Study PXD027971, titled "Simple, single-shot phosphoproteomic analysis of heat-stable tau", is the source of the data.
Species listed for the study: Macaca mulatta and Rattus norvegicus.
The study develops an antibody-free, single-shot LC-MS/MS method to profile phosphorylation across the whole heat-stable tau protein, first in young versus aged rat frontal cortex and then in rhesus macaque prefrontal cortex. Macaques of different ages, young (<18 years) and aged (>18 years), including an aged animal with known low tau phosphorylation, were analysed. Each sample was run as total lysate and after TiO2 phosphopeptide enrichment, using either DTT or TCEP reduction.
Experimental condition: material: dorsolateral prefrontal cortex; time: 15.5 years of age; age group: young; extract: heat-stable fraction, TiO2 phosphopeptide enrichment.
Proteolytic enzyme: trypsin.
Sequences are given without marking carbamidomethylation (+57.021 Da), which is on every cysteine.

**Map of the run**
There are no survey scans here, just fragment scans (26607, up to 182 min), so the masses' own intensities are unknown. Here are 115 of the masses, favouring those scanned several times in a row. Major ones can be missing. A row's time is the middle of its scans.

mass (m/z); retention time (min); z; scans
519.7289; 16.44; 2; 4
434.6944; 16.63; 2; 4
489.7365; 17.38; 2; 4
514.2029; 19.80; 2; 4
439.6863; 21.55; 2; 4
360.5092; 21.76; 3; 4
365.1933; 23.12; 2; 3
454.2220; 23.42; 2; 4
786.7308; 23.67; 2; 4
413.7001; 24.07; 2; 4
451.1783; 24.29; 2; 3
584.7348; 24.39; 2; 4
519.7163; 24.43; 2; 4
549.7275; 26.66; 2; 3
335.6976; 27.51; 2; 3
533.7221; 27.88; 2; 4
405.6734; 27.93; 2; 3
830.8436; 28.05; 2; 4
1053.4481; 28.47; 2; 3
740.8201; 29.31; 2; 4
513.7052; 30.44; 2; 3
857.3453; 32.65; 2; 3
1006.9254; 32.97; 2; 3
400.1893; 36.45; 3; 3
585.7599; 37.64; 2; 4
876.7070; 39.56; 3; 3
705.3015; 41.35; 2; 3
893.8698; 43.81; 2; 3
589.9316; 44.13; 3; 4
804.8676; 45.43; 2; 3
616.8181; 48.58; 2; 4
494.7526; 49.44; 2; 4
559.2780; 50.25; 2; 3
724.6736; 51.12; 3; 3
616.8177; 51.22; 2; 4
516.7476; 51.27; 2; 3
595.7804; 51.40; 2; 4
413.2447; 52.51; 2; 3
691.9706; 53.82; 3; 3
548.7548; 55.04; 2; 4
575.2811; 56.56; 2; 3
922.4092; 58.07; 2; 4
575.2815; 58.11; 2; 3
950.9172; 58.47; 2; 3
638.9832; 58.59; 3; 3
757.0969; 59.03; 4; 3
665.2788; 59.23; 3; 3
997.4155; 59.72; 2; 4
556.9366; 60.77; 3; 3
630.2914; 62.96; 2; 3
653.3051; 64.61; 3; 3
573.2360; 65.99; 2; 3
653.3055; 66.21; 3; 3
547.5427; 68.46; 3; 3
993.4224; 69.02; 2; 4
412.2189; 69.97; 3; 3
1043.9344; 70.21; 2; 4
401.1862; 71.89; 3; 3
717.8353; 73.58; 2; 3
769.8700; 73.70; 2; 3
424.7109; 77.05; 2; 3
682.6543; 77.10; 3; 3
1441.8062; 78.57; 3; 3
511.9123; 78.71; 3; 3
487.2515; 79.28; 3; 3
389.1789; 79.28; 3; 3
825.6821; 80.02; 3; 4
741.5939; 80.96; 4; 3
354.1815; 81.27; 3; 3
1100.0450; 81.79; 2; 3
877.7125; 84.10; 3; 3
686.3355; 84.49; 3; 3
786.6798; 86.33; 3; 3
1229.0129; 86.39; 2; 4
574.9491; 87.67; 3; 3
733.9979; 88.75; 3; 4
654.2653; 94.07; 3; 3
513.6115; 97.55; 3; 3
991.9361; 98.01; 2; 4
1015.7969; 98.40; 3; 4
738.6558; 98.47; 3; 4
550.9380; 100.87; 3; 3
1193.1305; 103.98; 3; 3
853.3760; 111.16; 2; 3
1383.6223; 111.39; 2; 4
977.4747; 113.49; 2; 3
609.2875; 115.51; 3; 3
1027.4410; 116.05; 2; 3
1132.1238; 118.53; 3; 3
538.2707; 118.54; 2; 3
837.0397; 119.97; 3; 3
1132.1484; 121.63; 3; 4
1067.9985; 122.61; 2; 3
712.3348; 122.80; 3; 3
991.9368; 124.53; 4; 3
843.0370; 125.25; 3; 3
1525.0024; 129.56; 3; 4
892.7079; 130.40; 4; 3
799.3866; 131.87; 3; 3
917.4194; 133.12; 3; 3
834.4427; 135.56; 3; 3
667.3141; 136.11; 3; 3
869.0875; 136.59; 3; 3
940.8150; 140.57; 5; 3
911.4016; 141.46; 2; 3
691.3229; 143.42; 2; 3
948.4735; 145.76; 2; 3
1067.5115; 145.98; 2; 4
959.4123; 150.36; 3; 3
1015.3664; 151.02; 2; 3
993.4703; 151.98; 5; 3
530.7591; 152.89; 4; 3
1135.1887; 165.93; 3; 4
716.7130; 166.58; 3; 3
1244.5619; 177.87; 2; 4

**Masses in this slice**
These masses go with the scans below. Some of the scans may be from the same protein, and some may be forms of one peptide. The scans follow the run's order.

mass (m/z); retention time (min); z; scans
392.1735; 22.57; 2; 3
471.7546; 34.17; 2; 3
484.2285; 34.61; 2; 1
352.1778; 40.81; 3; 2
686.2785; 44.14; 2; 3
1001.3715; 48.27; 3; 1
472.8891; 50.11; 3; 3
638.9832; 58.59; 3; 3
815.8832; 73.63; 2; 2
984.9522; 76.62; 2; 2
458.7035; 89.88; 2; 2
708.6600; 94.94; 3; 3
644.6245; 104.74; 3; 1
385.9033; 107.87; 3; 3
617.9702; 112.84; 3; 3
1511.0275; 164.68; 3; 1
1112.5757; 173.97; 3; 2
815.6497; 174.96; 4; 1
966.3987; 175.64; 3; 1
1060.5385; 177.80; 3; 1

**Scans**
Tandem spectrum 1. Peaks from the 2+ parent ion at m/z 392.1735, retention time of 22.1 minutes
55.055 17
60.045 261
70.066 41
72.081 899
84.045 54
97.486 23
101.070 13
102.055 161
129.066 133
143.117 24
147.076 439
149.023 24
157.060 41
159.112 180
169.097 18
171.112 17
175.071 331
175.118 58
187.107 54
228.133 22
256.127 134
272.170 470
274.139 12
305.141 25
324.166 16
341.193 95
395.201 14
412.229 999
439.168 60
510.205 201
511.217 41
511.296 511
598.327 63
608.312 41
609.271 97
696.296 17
Assignment: SSVAS(ph)PR
Confidence in the match: 99%
Fragment matches: 175.118 -> y1 +R, 272.170 -> y2 +P, 439.168 -> y3 +S(ph), 510.205 -> y4 +A, 609.271 -> y5 +V, 305.141 -> y5^2, 175.071 -> b2 +SS, 274.139 -> b3 +V, 341.193 -> y3-H3PO4, 412.229 -> y4-H3PO4, 511.296 -> y5-H3PO4, 598.327 -> y6-H3PO4, 157.060 -> b2-H2O, 256.127 -> b3-H2O, 60.045 -> a1, 147.076 -> a2, 143.117 -> internal-VA-CO, 159.112 -> internal-SV-CO, 169.097 -> internal-SV-H2O, 171.112 -> internal-VA, 187.107 -> internal-SV, 70.066 -> imm. P, 72.081 -> imm. V

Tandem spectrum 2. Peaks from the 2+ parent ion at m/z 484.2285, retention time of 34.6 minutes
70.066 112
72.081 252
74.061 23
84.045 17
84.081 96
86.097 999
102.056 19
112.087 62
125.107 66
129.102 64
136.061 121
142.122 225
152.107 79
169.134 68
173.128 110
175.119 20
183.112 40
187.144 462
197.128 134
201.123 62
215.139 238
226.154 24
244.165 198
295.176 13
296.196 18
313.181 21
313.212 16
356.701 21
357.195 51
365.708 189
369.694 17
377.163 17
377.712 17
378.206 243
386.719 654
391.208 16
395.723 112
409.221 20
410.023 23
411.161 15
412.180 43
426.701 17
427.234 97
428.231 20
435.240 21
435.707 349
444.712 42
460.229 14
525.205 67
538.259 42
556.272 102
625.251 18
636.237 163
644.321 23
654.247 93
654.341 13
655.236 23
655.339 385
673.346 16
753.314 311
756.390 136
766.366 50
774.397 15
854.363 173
Assignment: LTVENS(ph)PK
Confidence in the match: 99%
Fragment matches: 244.165 -> y2 +PK, 411.161 -> y3 +S(ph), 525.205 -> y4 +N, 654.247 -> y5 +E, 753.314 -> y6 +V, 377.163 -> y6^2, 854.363 -> y7 +T, 215.139 -> b2 +LT, 129.102 -> y1-H2O, 226.154 -> y2-H2O, 556.272 -> y5-H3PO4, 636.237 -> y5-H2O, 655.339 -> y6-H3PO4, 756.390 -> y7-H3PO4, 197.128 -> b2-H2O, 296.196 -> b3-H2O, 187.144 -> a2, 435.240 -> p-H3PO4^2, 173.128 -> internal-TV-CO, 183.112 -> internal-TV-H2O, 201.123 -> internal-TV, 70.066 -> imm. P, 72.081 -> imm. V, 74.061 -> imm. T, 84.045 -> imm. E-H2O, 84.081 -> imm. K-NH3, 86.097 -> imm. L/I, 102.056 -> imm. E

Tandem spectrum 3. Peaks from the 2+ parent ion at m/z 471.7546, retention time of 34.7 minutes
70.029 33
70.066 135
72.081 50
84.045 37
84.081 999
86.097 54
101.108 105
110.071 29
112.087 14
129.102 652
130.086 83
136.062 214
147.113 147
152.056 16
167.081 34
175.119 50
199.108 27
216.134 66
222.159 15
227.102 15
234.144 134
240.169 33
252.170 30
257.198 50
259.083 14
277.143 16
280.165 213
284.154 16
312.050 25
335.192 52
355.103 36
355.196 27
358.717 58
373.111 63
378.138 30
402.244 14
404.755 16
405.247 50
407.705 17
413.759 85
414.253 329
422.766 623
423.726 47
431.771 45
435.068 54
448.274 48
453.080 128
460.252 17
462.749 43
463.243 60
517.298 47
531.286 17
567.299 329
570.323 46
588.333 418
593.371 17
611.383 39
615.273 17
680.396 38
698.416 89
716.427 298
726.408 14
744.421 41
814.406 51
Assignment: KKAS(ph)LTSK
Confidence in the match: 99%
Fragment matches: 147.113 -> y1 +K, 234.144 -> y2 +S, 335.192 -> y3 +T, 448.274 -> y4 +L, 615.273 -> y5 +S(ph), 814.406 -> y7 +KA, 407.705 -> y7^2, 257.198 -> b2 +KK, 129.102 -> y1-H2O, 130.086 -> y1-NH3, 216.134 -> y2-H2O, 517.298 -> y5-H3PO4, 588.333 -> y6-H3PO4, 716.427 -> y7-H3PO4, 358.717 -> y7-H3PO4^2, 240.169 -> b2-NH3, 611.383 -> b6-H3PO4, 698.416 -> b7-H3PO4, 101.108 -> a1, 422.766 -> p-H3PO4^2, 462.749 -> p-H2O^2, 463.243 -> p-NH3^2, 84.081 -> imm. K-NH3, 86.097 -> imm. L/I

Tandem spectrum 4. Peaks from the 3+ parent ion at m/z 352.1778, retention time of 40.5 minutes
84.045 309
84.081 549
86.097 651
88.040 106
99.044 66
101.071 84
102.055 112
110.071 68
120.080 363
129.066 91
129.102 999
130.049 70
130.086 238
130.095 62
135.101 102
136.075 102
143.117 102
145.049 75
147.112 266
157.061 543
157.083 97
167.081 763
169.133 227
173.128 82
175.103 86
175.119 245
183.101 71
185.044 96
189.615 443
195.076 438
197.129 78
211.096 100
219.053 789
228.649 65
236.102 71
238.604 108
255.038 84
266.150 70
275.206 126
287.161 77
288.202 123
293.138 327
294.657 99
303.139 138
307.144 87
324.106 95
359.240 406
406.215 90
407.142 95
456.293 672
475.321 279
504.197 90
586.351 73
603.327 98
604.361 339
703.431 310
Assignment: SS(ph)PVESLKK
Confidence in the match: 60%
Runners-up: S(ph)SPVESLKK (confidence 35%)
Same sequence; the site is what is uncertain.
Fragment matches (best match): 147.112 -> y1 +K, 275.206 -> y2 +K, 475.321 -> y4 +SL, 604.361 -> y5 +E, 703.431 -> y6 +V, 255.038 -> b2 +SS(ph), 129.102 -> y1-H2O, 130.086 -> y1-NH3, 586.351 -> y5-H2O, 157.061 -> b2-H3PO4, 84.045 -> imm. E-H2O, 84.081 -> imm. K-NH3, 86.097 -> imm. L/I, 102.055 -> imm. E

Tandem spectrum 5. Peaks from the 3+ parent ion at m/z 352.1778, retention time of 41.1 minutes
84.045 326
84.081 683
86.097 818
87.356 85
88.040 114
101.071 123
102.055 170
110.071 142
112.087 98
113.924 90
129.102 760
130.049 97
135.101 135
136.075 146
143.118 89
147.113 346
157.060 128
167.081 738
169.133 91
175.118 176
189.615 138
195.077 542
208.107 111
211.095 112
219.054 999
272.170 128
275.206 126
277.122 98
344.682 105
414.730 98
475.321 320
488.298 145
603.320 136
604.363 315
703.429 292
Assignment: SS(ph)PVESLKK
Confidence in the match: 65%
Runners-up: S(ph)SPVESLKK (confidence 30%)
Same sequence; the site is what is uncertain.
Fragment matches (best match): 147.113 -> y1 +K, 275.206 -> y2 +K, 475.321 -> y4 +SL, 604.363 -> y5 +E, 703.429 -> y6 +V, 129.102 -> y1-H2O, 157.060 -> b2-H3PO4, 84.045 -> imm. E-H2O, 84.081 -> imm. K-NH3, 86.097 -> imm. L/I, 102.055 -> imm. E

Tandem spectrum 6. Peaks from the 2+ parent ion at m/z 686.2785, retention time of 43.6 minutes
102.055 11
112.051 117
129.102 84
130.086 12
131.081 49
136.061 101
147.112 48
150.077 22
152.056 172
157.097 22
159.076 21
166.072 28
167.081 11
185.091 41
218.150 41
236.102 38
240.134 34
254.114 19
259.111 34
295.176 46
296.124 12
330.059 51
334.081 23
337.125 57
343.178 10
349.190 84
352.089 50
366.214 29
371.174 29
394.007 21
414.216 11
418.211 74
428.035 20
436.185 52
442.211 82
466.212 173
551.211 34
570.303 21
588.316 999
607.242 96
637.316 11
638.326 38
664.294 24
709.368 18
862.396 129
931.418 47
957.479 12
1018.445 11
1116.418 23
Assignment: SAPSS(ph)PTLDCEK
Confidence in the match: 98%
Fragment matches: 147.112 -> y1 +K, 436.185 -> y3 +CE, 551.211 -> y4 +D, 664.294 -> y5 +L, 862.396 -> y7 +PT, 1116.418 -> y9 +SS(ph), 607.242 -> y10^2 +P, 159.076 -> b2 +SA, 129.102 -> y1-H2O, 130.086 -> y1-NH3, 931.418 -> y8-H3PO4, 466.212 -> y8-H3PO4^2, 1018.445 -> y9-H3PO4, 131.081 -> a2, 334.081 -> internal-PSS(ph)-H2O, 352.089 -> internal-PSS(ph), 102.055 -> imm. E

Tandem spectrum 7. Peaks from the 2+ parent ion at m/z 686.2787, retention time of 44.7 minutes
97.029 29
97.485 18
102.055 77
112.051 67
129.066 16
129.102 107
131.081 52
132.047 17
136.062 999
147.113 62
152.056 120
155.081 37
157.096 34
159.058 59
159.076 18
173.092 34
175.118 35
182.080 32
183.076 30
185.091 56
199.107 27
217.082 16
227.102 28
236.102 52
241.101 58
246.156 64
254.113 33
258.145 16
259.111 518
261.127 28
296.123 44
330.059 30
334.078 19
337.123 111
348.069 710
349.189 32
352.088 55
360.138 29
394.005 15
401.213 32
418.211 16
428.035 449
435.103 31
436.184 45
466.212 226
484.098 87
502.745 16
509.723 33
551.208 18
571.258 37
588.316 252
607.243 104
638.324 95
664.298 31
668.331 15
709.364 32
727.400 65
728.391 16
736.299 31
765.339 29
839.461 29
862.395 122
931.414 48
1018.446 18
Same precursor as scan 6. Shared peaks include that scan's b2, y1, y3, y4, y5, y7 and y10^2.
Assignment: SAPSS(ph)PTLDCEK
Confidence in the match: 90%
Fragment matches: 147.113 -> y1 +K, 436.184 -> y3 +CE, 551.208 -> y4 +D, 664.298 -> y5 +L, 765.339 -> y6 +T, 862.395 -> y7 +P, 607.243 -> y10^2 +PSS(ph), 159.076 -> b2 +SA, 129.102 -> y1-H2O, 258.145 -> y2-H2O, 931.414 -> y8-H3PO4, 466.212 -> y8-H3PO4^2, 1018.446 -> y9-H3PO4, 509.723 -> y9-H3PO4^2, 131.081 -> a2, 102.055 -> imm. E

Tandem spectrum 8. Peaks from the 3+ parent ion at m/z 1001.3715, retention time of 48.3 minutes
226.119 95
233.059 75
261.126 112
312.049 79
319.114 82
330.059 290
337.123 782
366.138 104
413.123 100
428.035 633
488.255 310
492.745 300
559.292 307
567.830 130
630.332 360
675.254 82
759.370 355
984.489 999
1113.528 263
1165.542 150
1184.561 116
Assignment: TTES(ph)GSDS(ph)ES(ph)KPDQEAEPQEAAGAQGR
Confidence in the match: 5%
Runners-up: TTES(ph)GS(ph)DSES(ph)KPDQEAEPQEAAGAQGR (confidence 5%); TTES(ph)GS(ph)DS(ph)ESKPDQEAEPQEAAGAQGR (confidence 5%); TTESGS(ph)DS(ph)ES(ph)KPDQEAEPQEAAGAQGR (confidence 5%)
Same sequence; the site is what is uncertain.
Fragment matches (best match): 488.255 -> y5, 559.292 -> y6 +A, 630.332 -> y7 +A, 759.370 -> y8 +E, 984.489 -> y10 +PQ, 492.745 -> y10^2, 1113.528 -> y11 +E, 1184.561 -> y12 +A, 226.119 -> internal-PQ

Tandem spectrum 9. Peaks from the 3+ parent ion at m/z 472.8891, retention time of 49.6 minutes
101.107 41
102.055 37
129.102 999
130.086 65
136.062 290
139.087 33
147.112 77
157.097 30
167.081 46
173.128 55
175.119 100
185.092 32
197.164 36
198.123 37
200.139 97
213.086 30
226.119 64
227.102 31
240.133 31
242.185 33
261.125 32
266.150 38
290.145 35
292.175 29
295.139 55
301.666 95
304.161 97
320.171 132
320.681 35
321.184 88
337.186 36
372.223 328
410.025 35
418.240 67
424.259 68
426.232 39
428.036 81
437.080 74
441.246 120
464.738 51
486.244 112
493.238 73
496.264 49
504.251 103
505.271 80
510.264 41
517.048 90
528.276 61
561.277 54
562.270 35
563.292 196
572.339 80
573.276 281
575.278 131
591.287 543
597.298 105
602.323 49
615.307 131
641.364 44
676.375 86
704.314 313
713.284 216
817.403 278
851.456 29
Assignment: RYPSSISSS(ph)PQK
Confidence in the match: 95%
Fragment matches: 147.112 -> y1 +K, 372.223 -> y3 +PQ, 713.284 -> y6 +SSS(ph), 320.171 -> b2 +RY, 504.251 -> b4 +PS, 591.287 -> b5 +S, 129.102 -> y1-H2O, 130.086 -> y1-NH3, 441.246 -> y4-H3PO4, 528.276 -> y5-H3PO4, 615.307 -> y6-H3PO4, 486.244 -> b4-H2O, 573.276 -> b5-H2O, 292.175 -> a2, 563.292 -> a5, 101.107 -> imm. K

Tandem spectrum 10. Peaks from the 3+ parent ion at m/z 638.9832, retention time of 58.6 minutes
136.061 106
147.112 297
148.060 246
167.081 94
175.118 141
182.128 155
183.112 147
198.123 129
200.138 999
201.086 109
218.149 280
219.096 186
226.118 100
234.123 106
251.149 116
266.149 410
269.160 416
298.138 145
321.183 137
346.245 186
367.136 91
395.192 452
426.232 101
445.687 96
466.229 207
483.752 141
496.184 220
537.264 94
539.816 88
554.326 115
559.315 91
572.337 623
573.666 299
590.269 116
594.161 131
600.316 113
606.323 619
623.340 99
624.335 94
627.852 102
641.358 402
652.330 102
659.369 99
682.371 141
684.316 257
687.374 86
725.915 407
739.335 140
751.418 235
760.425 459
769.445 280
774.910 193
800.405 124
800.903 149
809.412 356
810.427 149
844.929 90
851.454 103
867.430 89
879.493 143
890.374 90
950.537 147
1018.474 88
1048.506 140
Assignment: none found

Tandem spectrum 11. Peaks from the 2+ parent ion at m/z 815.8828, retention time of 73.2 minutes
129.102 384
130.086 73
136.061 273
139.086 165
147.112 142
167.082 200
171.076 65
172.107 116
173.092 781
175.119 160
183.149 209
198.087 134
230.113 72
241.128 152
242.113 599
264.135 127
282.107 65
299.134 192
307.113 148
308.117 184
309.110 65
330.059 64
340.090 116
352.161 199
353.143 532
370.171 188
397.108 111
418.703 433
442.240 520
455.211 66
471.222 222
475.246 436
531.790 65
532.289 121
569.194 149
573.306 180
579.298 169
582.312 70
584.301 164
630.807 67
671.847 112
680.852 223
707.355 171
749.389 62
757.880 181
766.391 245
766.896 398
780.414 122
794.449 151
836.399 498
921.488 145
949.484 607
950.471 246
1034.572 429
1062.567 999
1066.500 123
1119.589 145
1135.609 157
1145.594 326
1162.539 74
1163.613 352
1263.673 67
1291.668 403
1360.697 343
Assignment: ARVDHGAEIITQS(ph)PG
Confidence in the match: 99%
Fragment matches: 173.092 -> y2 +PG, 340.090 -> y3 +S(ph), 569.194 -> y5 +TQ, 442.240 -> b4, 579.298 -> b5 +H, 707.355 -> b7 +GA, 836.399 -> b8 +E, 418.703 -> b8^2, 949.484 -> b9 +I, 475.246 -> b9^2, 1062.567 -> b10 +I, 531.790 -> b10^2, 1163.613 -> b11 +T, 582.312 -> b11^2, 1291.668 -> b12 +Q, 242.113 -> y3-H3PO4, 370.171 -> y4-H3PO4, 471.222 -> y5-H3PO4, 584.301 -> y6-H3PO4, 1145.594 -> b11-H2O, 573.306 -> b11-H2O^2, 1360.697 -> b13-H3PO4, 680.852 -> b13-H3PO4^2, 921.488 -> a9, 1034.572 -> a10, 1263.673 -> a12, 766.896 -> p-H3PO4^2, 230.113 -> internal-TQ, 352.161 -> internal-VDH

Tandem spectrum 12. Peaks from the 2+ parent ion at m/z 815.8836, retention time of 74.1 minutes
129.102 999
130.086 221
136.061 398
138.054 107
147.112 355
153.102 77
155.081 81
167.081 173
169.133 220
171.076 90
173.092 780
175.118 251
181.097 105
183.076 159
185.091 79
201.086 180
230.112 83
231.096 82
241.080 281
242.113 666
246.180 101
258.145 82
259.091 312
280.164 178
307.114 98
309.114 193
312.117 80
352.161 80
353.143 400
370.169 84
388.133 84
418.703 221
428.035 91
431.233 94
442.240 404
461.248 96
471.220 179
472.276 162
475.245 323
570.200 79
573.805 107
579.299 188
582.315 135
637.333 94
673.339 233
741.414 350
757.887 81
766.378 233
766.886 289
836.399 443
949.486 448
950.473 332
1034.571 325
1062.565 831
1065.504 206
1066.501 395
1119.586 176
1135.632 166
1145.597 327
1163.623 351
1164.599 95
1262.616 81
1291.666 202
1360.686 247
The same precursor as scan 11. Recurring here: that scan's b8^2, b9, b9^2, b10, b11, b11^2, b12 and y2.
Assignment: ARVDHGAEIITQS(ph)PG
Confidence in the match: 99%
Fragment matches: 173.092 -> y2 +PG, 442.240 -> b4, 579.299 -> b5 +H, 836.399 -> b8 +GAE, 418.703 -> b8^2, 949.486 -> b9 +I, 475.245 -> b9^2, 1062.565 -> b10 +I, 1163.623 -> b11 +T, 582.315 -> b11^2, 1291.666 -> b12 +Q, 155.081 -> y2-H2O, 242.113 -> y3-H3PO4, 370.169 -> y4-H3PO4, 471.220 -> y5-H3PO4, 1145.597 -> b11-H2O, 637.333 -> b12-H2O^2, 1360.686 -> b13-H3PO4, 1034.571 -> a10, 766.886 -> p-H3PO4^2, 183.076 -> internal-AE-H2O, 201.086 -> internal-AE, 230.112 -> internal-TQ, 352.161 -> internal-VDH

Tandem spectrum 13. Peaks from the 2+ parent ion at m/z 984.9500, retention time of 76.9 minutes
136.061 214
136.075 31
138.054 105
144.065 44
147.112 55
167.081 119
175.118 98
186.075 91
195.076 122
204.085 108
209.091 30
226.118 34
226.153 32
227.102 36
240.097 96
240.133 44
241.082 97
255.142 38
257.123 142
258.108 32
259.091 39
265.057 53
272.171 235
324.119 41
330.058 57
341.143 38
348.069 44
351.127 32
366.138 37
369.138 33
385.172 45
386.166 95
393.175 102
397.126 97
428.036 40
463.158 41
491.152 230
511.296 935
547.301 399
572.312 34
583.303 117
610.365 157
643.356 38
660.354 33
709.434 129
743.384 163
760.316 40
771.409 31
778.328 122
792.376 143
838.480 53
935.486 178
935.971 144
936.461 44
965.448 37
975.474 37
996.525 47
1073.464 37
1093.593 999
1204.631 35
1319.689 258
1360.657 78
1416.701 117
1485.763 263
Assignment: AGQEPS(ph)PEPGTEVVPAAPR
Confidence in the match: 99%
Fragment matches: 175.118 -> y1 +R, 272.171 -> y2 +P, 511.296 -> y5 +PAA, 610.365 -> y6 +V, 709.434 -> y7 +V, 838.480 -> y8 +E, 1093.593 -> y11 +PGT, 547.301 -> y11^2, 1319.689 -> y13 +PE, 660.354 -> y13^2, 792.376 -> y15^2 +PS(ph), 257.123 -> b3 +AGQ, 386.166 -> b4 +E, 255.142 -> y2-NH3, 1204.631 -> y12-H2O, 1485.763 -> y15-H3PO4, 743.384 -> y15-H3PO4^2, 240.097 -> b3-NH3, 369.138 -> b4-NH3, 778.328 -> b8-H3PO4, 935.971 -> p-H3PO4^2, 209.091 -> internal-EP-H2O, 227.102 -> internal-EP, 240.133 -> internal-PAA, 258.108 -> internal-QE, 265.057 -> internal-PS(ph), 385.172 -> internal-EPGT, 491.152 -> internal-EPS(ph)P, 583.303 -> internal-PGTEVV

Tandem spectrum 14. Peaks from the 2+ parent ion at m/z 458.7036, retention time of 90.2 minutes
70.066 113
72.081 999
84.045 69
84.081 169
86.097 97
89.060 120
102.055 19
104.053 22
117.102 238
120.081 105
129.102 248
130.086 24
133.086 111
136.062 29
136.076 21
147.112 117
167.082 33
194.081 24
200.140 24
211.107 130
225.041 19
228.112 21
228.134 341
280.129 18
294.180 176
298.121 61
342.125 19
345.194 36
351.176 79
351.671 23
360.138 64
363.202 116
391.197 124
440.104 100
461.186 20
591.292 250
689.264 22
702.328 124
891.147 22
Assignment: VQMPS(ph)FK
Confidence in the match: 99%
Fragment matches: 147.112 -> y1 +K, 294.180 -> y2 +F, 689.264 -> y5 +MPS(ph), 228.134 -> b2 +VQ, 129.102 -> y1-H2O, 130.086 -> y1-NH3, 363.202 -> y3-H3PO4, 591.292 -> y5-H3PO4, 211.107 -> b2-NH3, 200.140 -> a2, 70.066 -> imm. P, 72.081 -> imm. V, 84.045 -> imm. Q-NH3, 84.081 -> imm. K-NH3, 104.053 -> imm. M, 120.081 -> imm. F

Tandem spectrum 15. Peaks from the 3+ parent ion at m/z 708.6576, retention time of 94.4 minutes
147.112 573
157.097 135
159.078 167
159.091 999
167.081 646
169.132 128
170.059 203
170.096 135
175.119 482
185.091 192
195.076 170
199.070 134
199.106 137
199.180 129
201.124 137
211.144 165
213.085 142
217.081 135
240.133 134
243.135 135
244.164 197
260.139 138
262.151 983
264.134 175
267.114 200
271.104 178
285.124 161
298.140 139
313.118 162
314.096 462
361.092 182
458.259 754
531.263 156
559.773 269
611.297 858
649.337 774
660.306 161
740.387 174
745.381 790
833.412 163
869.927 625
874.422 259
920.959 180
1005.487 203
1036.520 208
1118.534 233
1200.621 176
Assignment: WTDGSLS(ph)PPTKEPLASDSR
Confidence in the match: 95%
Runners-up: WTDGS(ph)LSPPTKEPLASDSR (confidence 5%)
Same sequence; the site is what is uncertain.
Fragment matches (best match): 175.119 -> y1 +R, 262.151 -> y2 +S, 745.381 -> y7, 874.422 -> y8 +E, 1200.621 -> y11 +PTK, 649.337 -> y12^2 +P, 660.306 -> b6, 740.387 -> y14-H3PO4^2, 869.927 -> y17-H3PO4^2, 260.139 -> a2, 159.091 -> imm. W

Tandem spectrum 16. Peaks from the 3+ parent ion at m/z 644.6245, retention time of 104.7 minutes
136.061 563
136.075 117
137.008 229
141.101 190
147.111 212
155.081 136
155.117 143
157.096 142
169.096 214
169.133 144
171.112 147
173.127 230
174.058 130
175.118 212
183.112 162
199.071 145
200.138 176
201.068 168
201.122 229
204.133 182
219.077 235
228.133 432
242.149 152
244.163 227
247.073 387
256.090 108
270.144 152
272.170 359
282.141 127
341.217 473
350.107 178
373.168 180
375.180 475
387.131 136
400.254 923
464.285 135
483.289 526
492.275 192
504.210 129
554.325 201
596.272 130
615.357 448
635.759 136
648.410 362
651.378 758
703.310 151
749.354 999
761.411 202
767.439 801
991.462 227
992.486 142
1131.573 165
Assignment: MDSAVQAS(ph)LSLPAT(ph)PVGK
Confidence in the match: 50%
Runners-up: MDSAVQASLS(ph)LPAT(ph)PVGK (confidence 45%)
Same sequence; the site is what is uncertain.
Fragment matches (best match): 147.111 -> y1 +K, 204.133 -> y2 +G, 400.254 -> y4 +PV, 749.354 -> y7 +PAT(ph), 375.180 -> y7^2, 247.073 -> b2 +MD, 504.210 -> b5 +SAV, 703.310 -> b7 +QA, 483.289 -> y5-H3PO4, 242.149 -> y5-H3PO4^2, 554.325 -> y6-H3PO4, 651.378 -> y7-H3PO4, 1131.573 -> y11-H3PO4, 387.131 -> b4-H2O, 219.077 -> a2, 350.107 -> internal-PAT(ph), 373.168 -> internal-DSAV

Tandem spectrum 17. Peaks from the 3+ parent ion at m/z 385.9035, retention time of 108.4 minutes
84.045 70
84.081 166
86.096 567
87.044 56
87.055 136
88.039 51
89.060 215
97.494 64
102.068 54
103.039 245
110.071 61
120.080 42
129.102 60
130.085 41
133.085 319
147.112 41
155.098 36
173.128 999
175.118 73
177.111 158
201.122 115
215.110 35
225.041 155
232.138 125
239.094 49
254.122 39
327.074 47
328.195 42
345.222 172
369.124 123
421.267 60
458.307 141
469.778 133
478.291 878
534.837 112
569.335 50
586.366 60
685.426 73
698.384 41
Assignment: SLNRVQLLGR
Confidence in the match: 99%
Fragment matches: 175.118 -> y1 +R, 232.138 -> y2 +G, 345.222 -> y3 +L, 458.307 -> y4 +L, 586.366 -> y5 +Q, 685.426 -> y6 +V, 421.267 -> y7^2 +R, 478.291 -> y8^2 +N, 534.837 -> y9^2 +L, 201.122 -> b2 +SL, 698.384 -> b6, 215.110 -> y2-NH3, 328.195 -> y3-NH3, 569.335 -> y5-NH3, 469.778 -> y8-NH3^2, 173.128 -> a2, 84.045 -> imm. Q-NH3, 86.096 -> imm. L/I, 87.055 -> imm. N

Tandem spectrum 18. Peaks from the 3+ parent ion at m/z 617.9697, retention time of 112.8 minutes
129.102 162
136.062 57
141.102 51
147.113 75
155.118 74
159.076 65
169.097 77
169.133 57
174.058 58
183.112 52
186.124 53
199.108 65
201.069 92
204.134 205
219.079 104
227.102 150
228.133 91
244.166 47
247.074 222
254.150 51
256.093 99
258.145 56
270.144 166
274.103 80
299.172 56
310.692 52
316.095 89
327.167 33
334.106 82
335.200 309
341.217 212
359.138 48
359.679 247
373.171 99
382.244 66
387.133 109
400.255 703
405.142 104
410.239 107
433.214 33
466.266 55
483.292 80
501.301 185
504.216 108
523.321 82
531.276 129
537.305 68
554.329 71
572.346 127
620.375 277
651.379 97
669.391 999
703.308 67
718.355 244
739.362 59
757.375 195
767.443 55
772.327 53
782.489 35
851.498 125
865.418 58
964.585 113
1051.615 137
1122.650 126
Assignment: MDSAVQASLS(ph)LPATPVGK
Confidence in the match: 95%
Fragment matches: 147.113 -> y1 +K, 204.134 -> y2 +G, 400.255 -> y4 +PV, 501.301 -> y5 +T, 572.346 -> y6 +A, 669.391 -> y7 +P, 335.200 -> y7^2, 247.074 -> b2 +MD, 334.106 -> b3 +S, 405.142 -> b4 +A, 504.216 -> b5 +V, 703.308 -> b7 +QA, 129.102 -> y1-H2O, 186.124 -> y2-H2O, 382.244 -> y4-H2O, 483.292 -> y5-H2O, 554.329 -> y6-H2O, 651.379 -> y7-H2O, 851.498 -> y9-H3PO4, 964.585 -> y10-H3PO4, 1051.615 -> y11-H3PO4, 1122.650 -> y12-H3PO4, 316.095 -> b3-H2O, 387.133 -> b4-H2O, 772.327 -> b8-H2O, 219.079 -> a2, 141.102 -> internal-PA-CO, 159.076 -> internal-SA, 169.097 -> internal-PA, 199.108 -> internal-TP, 228.133 -> internal-VQ, 254.150 -> internal-PVG, 256.093 -> internal-DSA-H2O, 258.145 -> internal-SAV, 270.144 -> internal-PAT, 274.103 -> internal-DSA, 299.172 -> internal-AVQ, 373.171 -> internal-DSAV, 466.266 -> internal-PATPV

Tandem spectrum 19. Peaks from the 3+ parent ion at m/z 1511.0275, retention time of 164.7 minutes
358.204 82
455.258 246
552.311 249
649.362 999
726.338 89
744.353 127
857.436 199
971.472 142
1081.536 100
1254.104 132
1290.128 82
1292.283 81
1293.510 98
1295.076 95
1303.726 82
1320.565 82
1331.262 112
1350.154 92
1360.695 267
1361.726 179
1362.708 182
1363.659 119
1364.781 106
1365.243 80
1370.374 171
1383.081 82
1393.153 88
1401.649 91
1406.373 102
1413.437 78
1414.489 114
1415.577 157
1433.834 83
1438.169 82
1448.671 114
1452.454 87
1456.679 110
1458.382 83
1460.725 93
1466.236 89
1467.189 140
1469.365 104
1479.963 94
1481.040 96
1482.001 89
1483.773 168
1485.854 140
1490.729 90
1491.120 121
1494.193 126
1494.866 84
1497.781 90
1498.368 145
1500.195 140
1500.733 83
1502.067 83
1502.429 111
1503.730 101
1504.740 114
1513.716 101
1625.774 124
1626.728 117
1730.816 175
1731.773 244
Assignment: no confident match

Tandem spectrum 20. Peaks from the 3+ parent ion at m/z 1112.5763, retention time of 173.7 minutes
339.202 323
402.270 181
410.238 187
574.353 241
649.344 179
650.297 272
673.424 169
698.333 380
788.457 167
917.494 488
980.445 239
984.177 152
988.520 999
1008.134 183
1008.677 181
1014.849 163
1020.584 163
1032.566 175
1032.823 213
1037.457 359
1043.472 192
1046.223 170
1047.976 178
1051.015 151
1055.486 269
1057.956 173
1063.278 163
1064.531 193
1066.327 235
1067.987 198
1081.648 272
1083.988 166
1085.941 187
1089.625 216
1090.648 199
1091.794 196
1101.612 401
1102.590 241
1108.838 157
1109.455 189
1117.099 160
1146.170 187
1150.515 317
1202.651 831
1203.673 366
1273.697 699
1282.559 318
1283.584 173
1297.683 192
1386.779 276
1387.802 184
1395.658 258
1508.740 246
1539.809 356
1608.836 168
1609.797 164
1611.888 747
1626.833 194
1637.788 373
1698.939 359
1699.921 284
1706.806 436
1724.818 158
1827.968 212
Assignment: RLS(ph)NVSSSGSINLLESPQLATLAEDVTAALAK
Confidence in the match: 50%
Runners-up: RLSNVS(ph)SSGSINLLESPQLATLAEDVTAALAK (confidence 10%); RLSNVSS(ph)SGSINLLESPQLATLAEDVTAALAK (confidence 10%); RLSNVSSSGS(ph)INLLESPQLATLAEDVTAALAK (confidence 10%)
Same sequence; the site is what is uncertain.
Fragment matches (best match): 402.270 -> y4, 574.353 -> y6 +TA, 673.424 -> y7 +V, 788.457 -> y8 +D, 917.494 -> y9 +E, 988.520 -> y10 +A, 1101.612 -> y11 +L, 1202.651 -> y12 +T, 1273.697 -> y13 +A, 1386.779 -> y14 +L, 1611.888 -> y16 +PQ, 1698.939 -> y17 +S, 1827.968 -> y18 +E, 650.297 -> b5, 1395.658 -> b13, 698.333 -> b13^2, 1508.740 -> b14 +L, 1637.788 -> b15 +E, 1724.818 -> b16 +S, 1150.515 -> b11-H2O, 1297.683 -> b13-H3PO4, 649.344 -> b13-H3PO4^2, 1539.809 -> b15-H3PO4, 1626.833 -> b16-H3PO4, 1706.806 -> b16-H2O, 1609.797 -> a15, 339.202 -> internal-PQL, 410.238 -> internal-PQLA

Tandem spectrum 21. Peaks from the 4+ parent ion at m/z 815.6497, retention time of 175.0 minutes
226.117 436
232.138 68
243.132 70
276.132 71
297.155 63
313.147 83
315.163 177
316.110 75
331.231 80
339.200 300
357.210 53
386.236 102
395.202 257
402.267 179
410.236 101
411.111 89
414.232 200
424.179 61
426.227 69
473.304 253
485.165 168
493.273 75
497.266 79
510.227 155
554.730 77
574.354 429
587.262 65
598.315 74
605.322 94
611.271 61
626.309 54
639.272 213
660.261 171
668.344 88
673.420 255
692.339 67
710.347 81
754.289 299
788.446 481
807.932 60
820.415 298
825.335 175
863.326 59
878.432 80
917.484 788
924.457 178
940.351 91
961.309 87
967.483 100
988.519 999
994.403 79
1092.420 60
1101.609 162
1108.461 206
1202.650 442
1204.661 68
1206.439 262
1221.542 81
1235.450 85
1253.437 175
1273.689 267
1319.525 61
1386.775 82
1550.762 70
Assignment: LSNVSS(ph)S(ph)GSINLLESPQLATLAEDVTAALAK
Confidence in the match: 25%
Runners-up: LSNVSSS(ph)GS(ph)INLLESPQLATLAEDVTAALAK (confidence 20%); LSNVSS(ph)SGS(ph)INLLESPQLATLAEDVTAALAK (confidence 20%); LSNVS(ph)SS(ph)GSINLLESPQLATLAEDVTAALAK (confidence 10%)
Same sequence; the site is what is uncertain.
Fragment matches (best match): 331.231 -> y3 +LAK, 402.267 -> y4 +A, 473.304 -> y5 +A, 574.354 -> y6 +T, 673.420 -> y7 +V, 788.446 -> y8 +D, 917.484 -> y9 +E, 988.519 -> y10 +A, 1101.609 -> y11 +L, 1202.650 -> y12 +T, 1273.689 -> y13 +A, 1386.775 -> y14 +L, 315.163 -> b3 +LSN, 414.232 -> b4 +V, 1206.439 -> b11, 1319.525 -> b12 +L, 297.155 -> b3-H2O, 961.309 -> b9-H2O, 994.403 -> b10-H3PO4, 1108.461 -> b11-H3PO4, 1221.542 -> b12-H3PO4, 386.236 -> a4, 226.117 -> internal-PQ, 243.132 -> internal-LE, 313.147 -> internal-SPQ, 316.110 -> internal-AED, 339.200 -> internal-PQL, 357.210 -> internal-ATLA, 410.236 -> internal-PQLA

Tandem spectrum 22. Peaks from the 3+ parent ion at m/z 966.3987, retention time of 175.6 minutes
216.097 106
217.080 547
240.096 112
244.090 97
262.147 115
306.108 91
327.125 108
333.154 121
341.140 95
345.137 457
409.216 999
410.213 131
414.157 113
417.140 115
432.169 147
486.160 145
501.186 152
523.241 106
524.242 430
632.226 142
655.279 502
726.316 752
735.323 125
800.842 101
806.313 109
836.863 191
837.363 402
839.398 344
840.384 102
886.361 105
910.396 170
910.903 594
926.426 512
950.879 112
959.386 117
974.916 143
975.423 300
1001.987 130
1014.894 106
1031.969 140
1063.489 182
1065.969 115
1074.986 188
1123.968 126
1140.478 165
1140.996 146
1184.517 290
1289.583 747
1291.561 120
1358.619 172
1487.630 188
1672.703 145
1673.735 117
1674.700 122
Assignment: unidentified

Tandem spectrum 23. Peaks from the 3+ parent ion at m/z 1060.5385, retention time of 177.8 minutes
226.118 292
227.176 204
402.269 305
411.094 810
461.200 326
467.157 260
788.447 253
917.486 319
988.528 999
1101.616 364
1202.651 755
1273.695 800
Assignment: LSNVSSSGSINLLES(ph)PQLATLAEDVTAALAK
Confidence in the match: 25%
Runners-up: LSNVS(ph)SSGSINLLESPQLATLAEDVTAALAK (confidence 5%); LSNVSS(ph)SGSINLLESPQLATLAEDVTAALAK (confidence 5%); LSNVSSSGS(ph)INLLESPQLATLAEDVTAALAK (confidence 5%)
Same sequence; the site is what is uncertain.
Fragment matches (best match): 402.269 -> y4, 788.447 -> y8, 917.486 -> y9 +E, 988.528 -> y10 +A, 1101.616 -> y11 +L, 1202.651 -> y12 +T, 1273.695 -> y13 +A, 226.118 -> internal-PQ, 227.176 -> internal-LL

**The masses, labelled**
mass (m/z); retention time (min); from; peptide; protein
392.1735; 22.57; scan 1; SSVAS(ph)PR; Microtubule-associated protein (G7N8T0)
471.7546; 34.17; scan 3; KKAS(ph)LTSK; UBA domain-containing protein (G7MDT8)
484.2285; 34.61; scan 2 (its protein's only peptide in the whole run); LTVENS(ph)PK; Density-regulated protein (G7N634) (rests on one peptide)
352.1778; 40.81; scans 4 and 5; SS(ph)PVESLKK (site uncertain); EIF4ENIF1
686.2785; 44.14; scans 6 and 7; SAPSS(ph)PTLDCEK; Ndel1
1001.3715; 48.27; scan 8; TTES(ph)GSDS(ph)ES(ph)KPDQEAEPQEAAGAQGR (only a guess); EPB41L3, if the peptide is right
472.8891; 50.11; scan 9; RYPSSISSS(ph)PQK; UBA domain-containing protein (G7MDT8)
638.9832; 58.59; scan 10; unknown; -
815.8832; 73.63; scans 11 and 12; ARVDHGAEIITQS(ph)PG; Microtubule-associated protein (G7N8T0)
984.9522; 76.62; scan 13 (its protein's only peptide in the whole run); AGQEPS(ph)PEPGTEVVPAAPR; FLYWCH2 (rests on one peptide)
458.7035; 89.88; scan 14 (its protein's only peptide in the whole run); VQMPS(ph)FK; AHNAK2 (rests on one peptide)
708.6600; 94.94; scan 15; WTDGSLS(ph)PPTKEPLASDSR (site uncertain); ARHGEF11
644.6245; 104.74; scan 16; MDSAVQAS(ph)LSLPAT(ph)PVGK (site uncertain); Ndel1
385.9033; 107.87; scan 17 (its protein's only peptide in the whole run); SLNRVQLLGR; Single-stranded DNA-binding protein (A0A8J8Y2U4) (rests on one peptide)
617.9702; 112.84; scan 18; MDSAVQASLS(ph)LPATPVGK; Ndel1
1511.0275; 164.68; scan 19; unknown; -
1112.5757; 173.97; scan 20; RLS(ph)NVSSSGSINLLESPQLATLAEDVTAALAK (site uncertain); Microtubule-associated protein (G7N8T0)
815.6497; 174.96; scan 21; LSNVSS(ph)S(ph)GSINLLESPQLATLAEDVTAALAK (only a guess); Microtubule-associated protein (G7N8T0), if the peptide is right
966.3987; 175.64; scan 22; unknown; -
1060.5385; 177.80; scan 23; LSNVSSSGSINLLES(ph)PQLATLAEDVTAALAK (only a guess); Microtubule-associated protein (G7N8T0), if the peptide is right

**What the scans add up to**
- Scans 1, 11, 12 and 20: 3 peptides of Microtubule-associated protein (EGK_04746, G7N8T0). These scans cover residues 1770-1784 and 1786-1824 of its 1827 residues. Scans 21 and 23 may belong here too.
- Scans 3 and 9: 2 peptides of UBA domain-containing protein (EGK_01352, G7MDT8). These scans cover residues 492-499 and 603-614 of its 1089 residues.
- Scans 6, 7, 16 and 18: 2 peptides of Nuclear distribution protein nudE-like 1 (Ndel1, Q78PB6, Rattus norvegicus). These scans cover residues 194-223 of its 345 residues.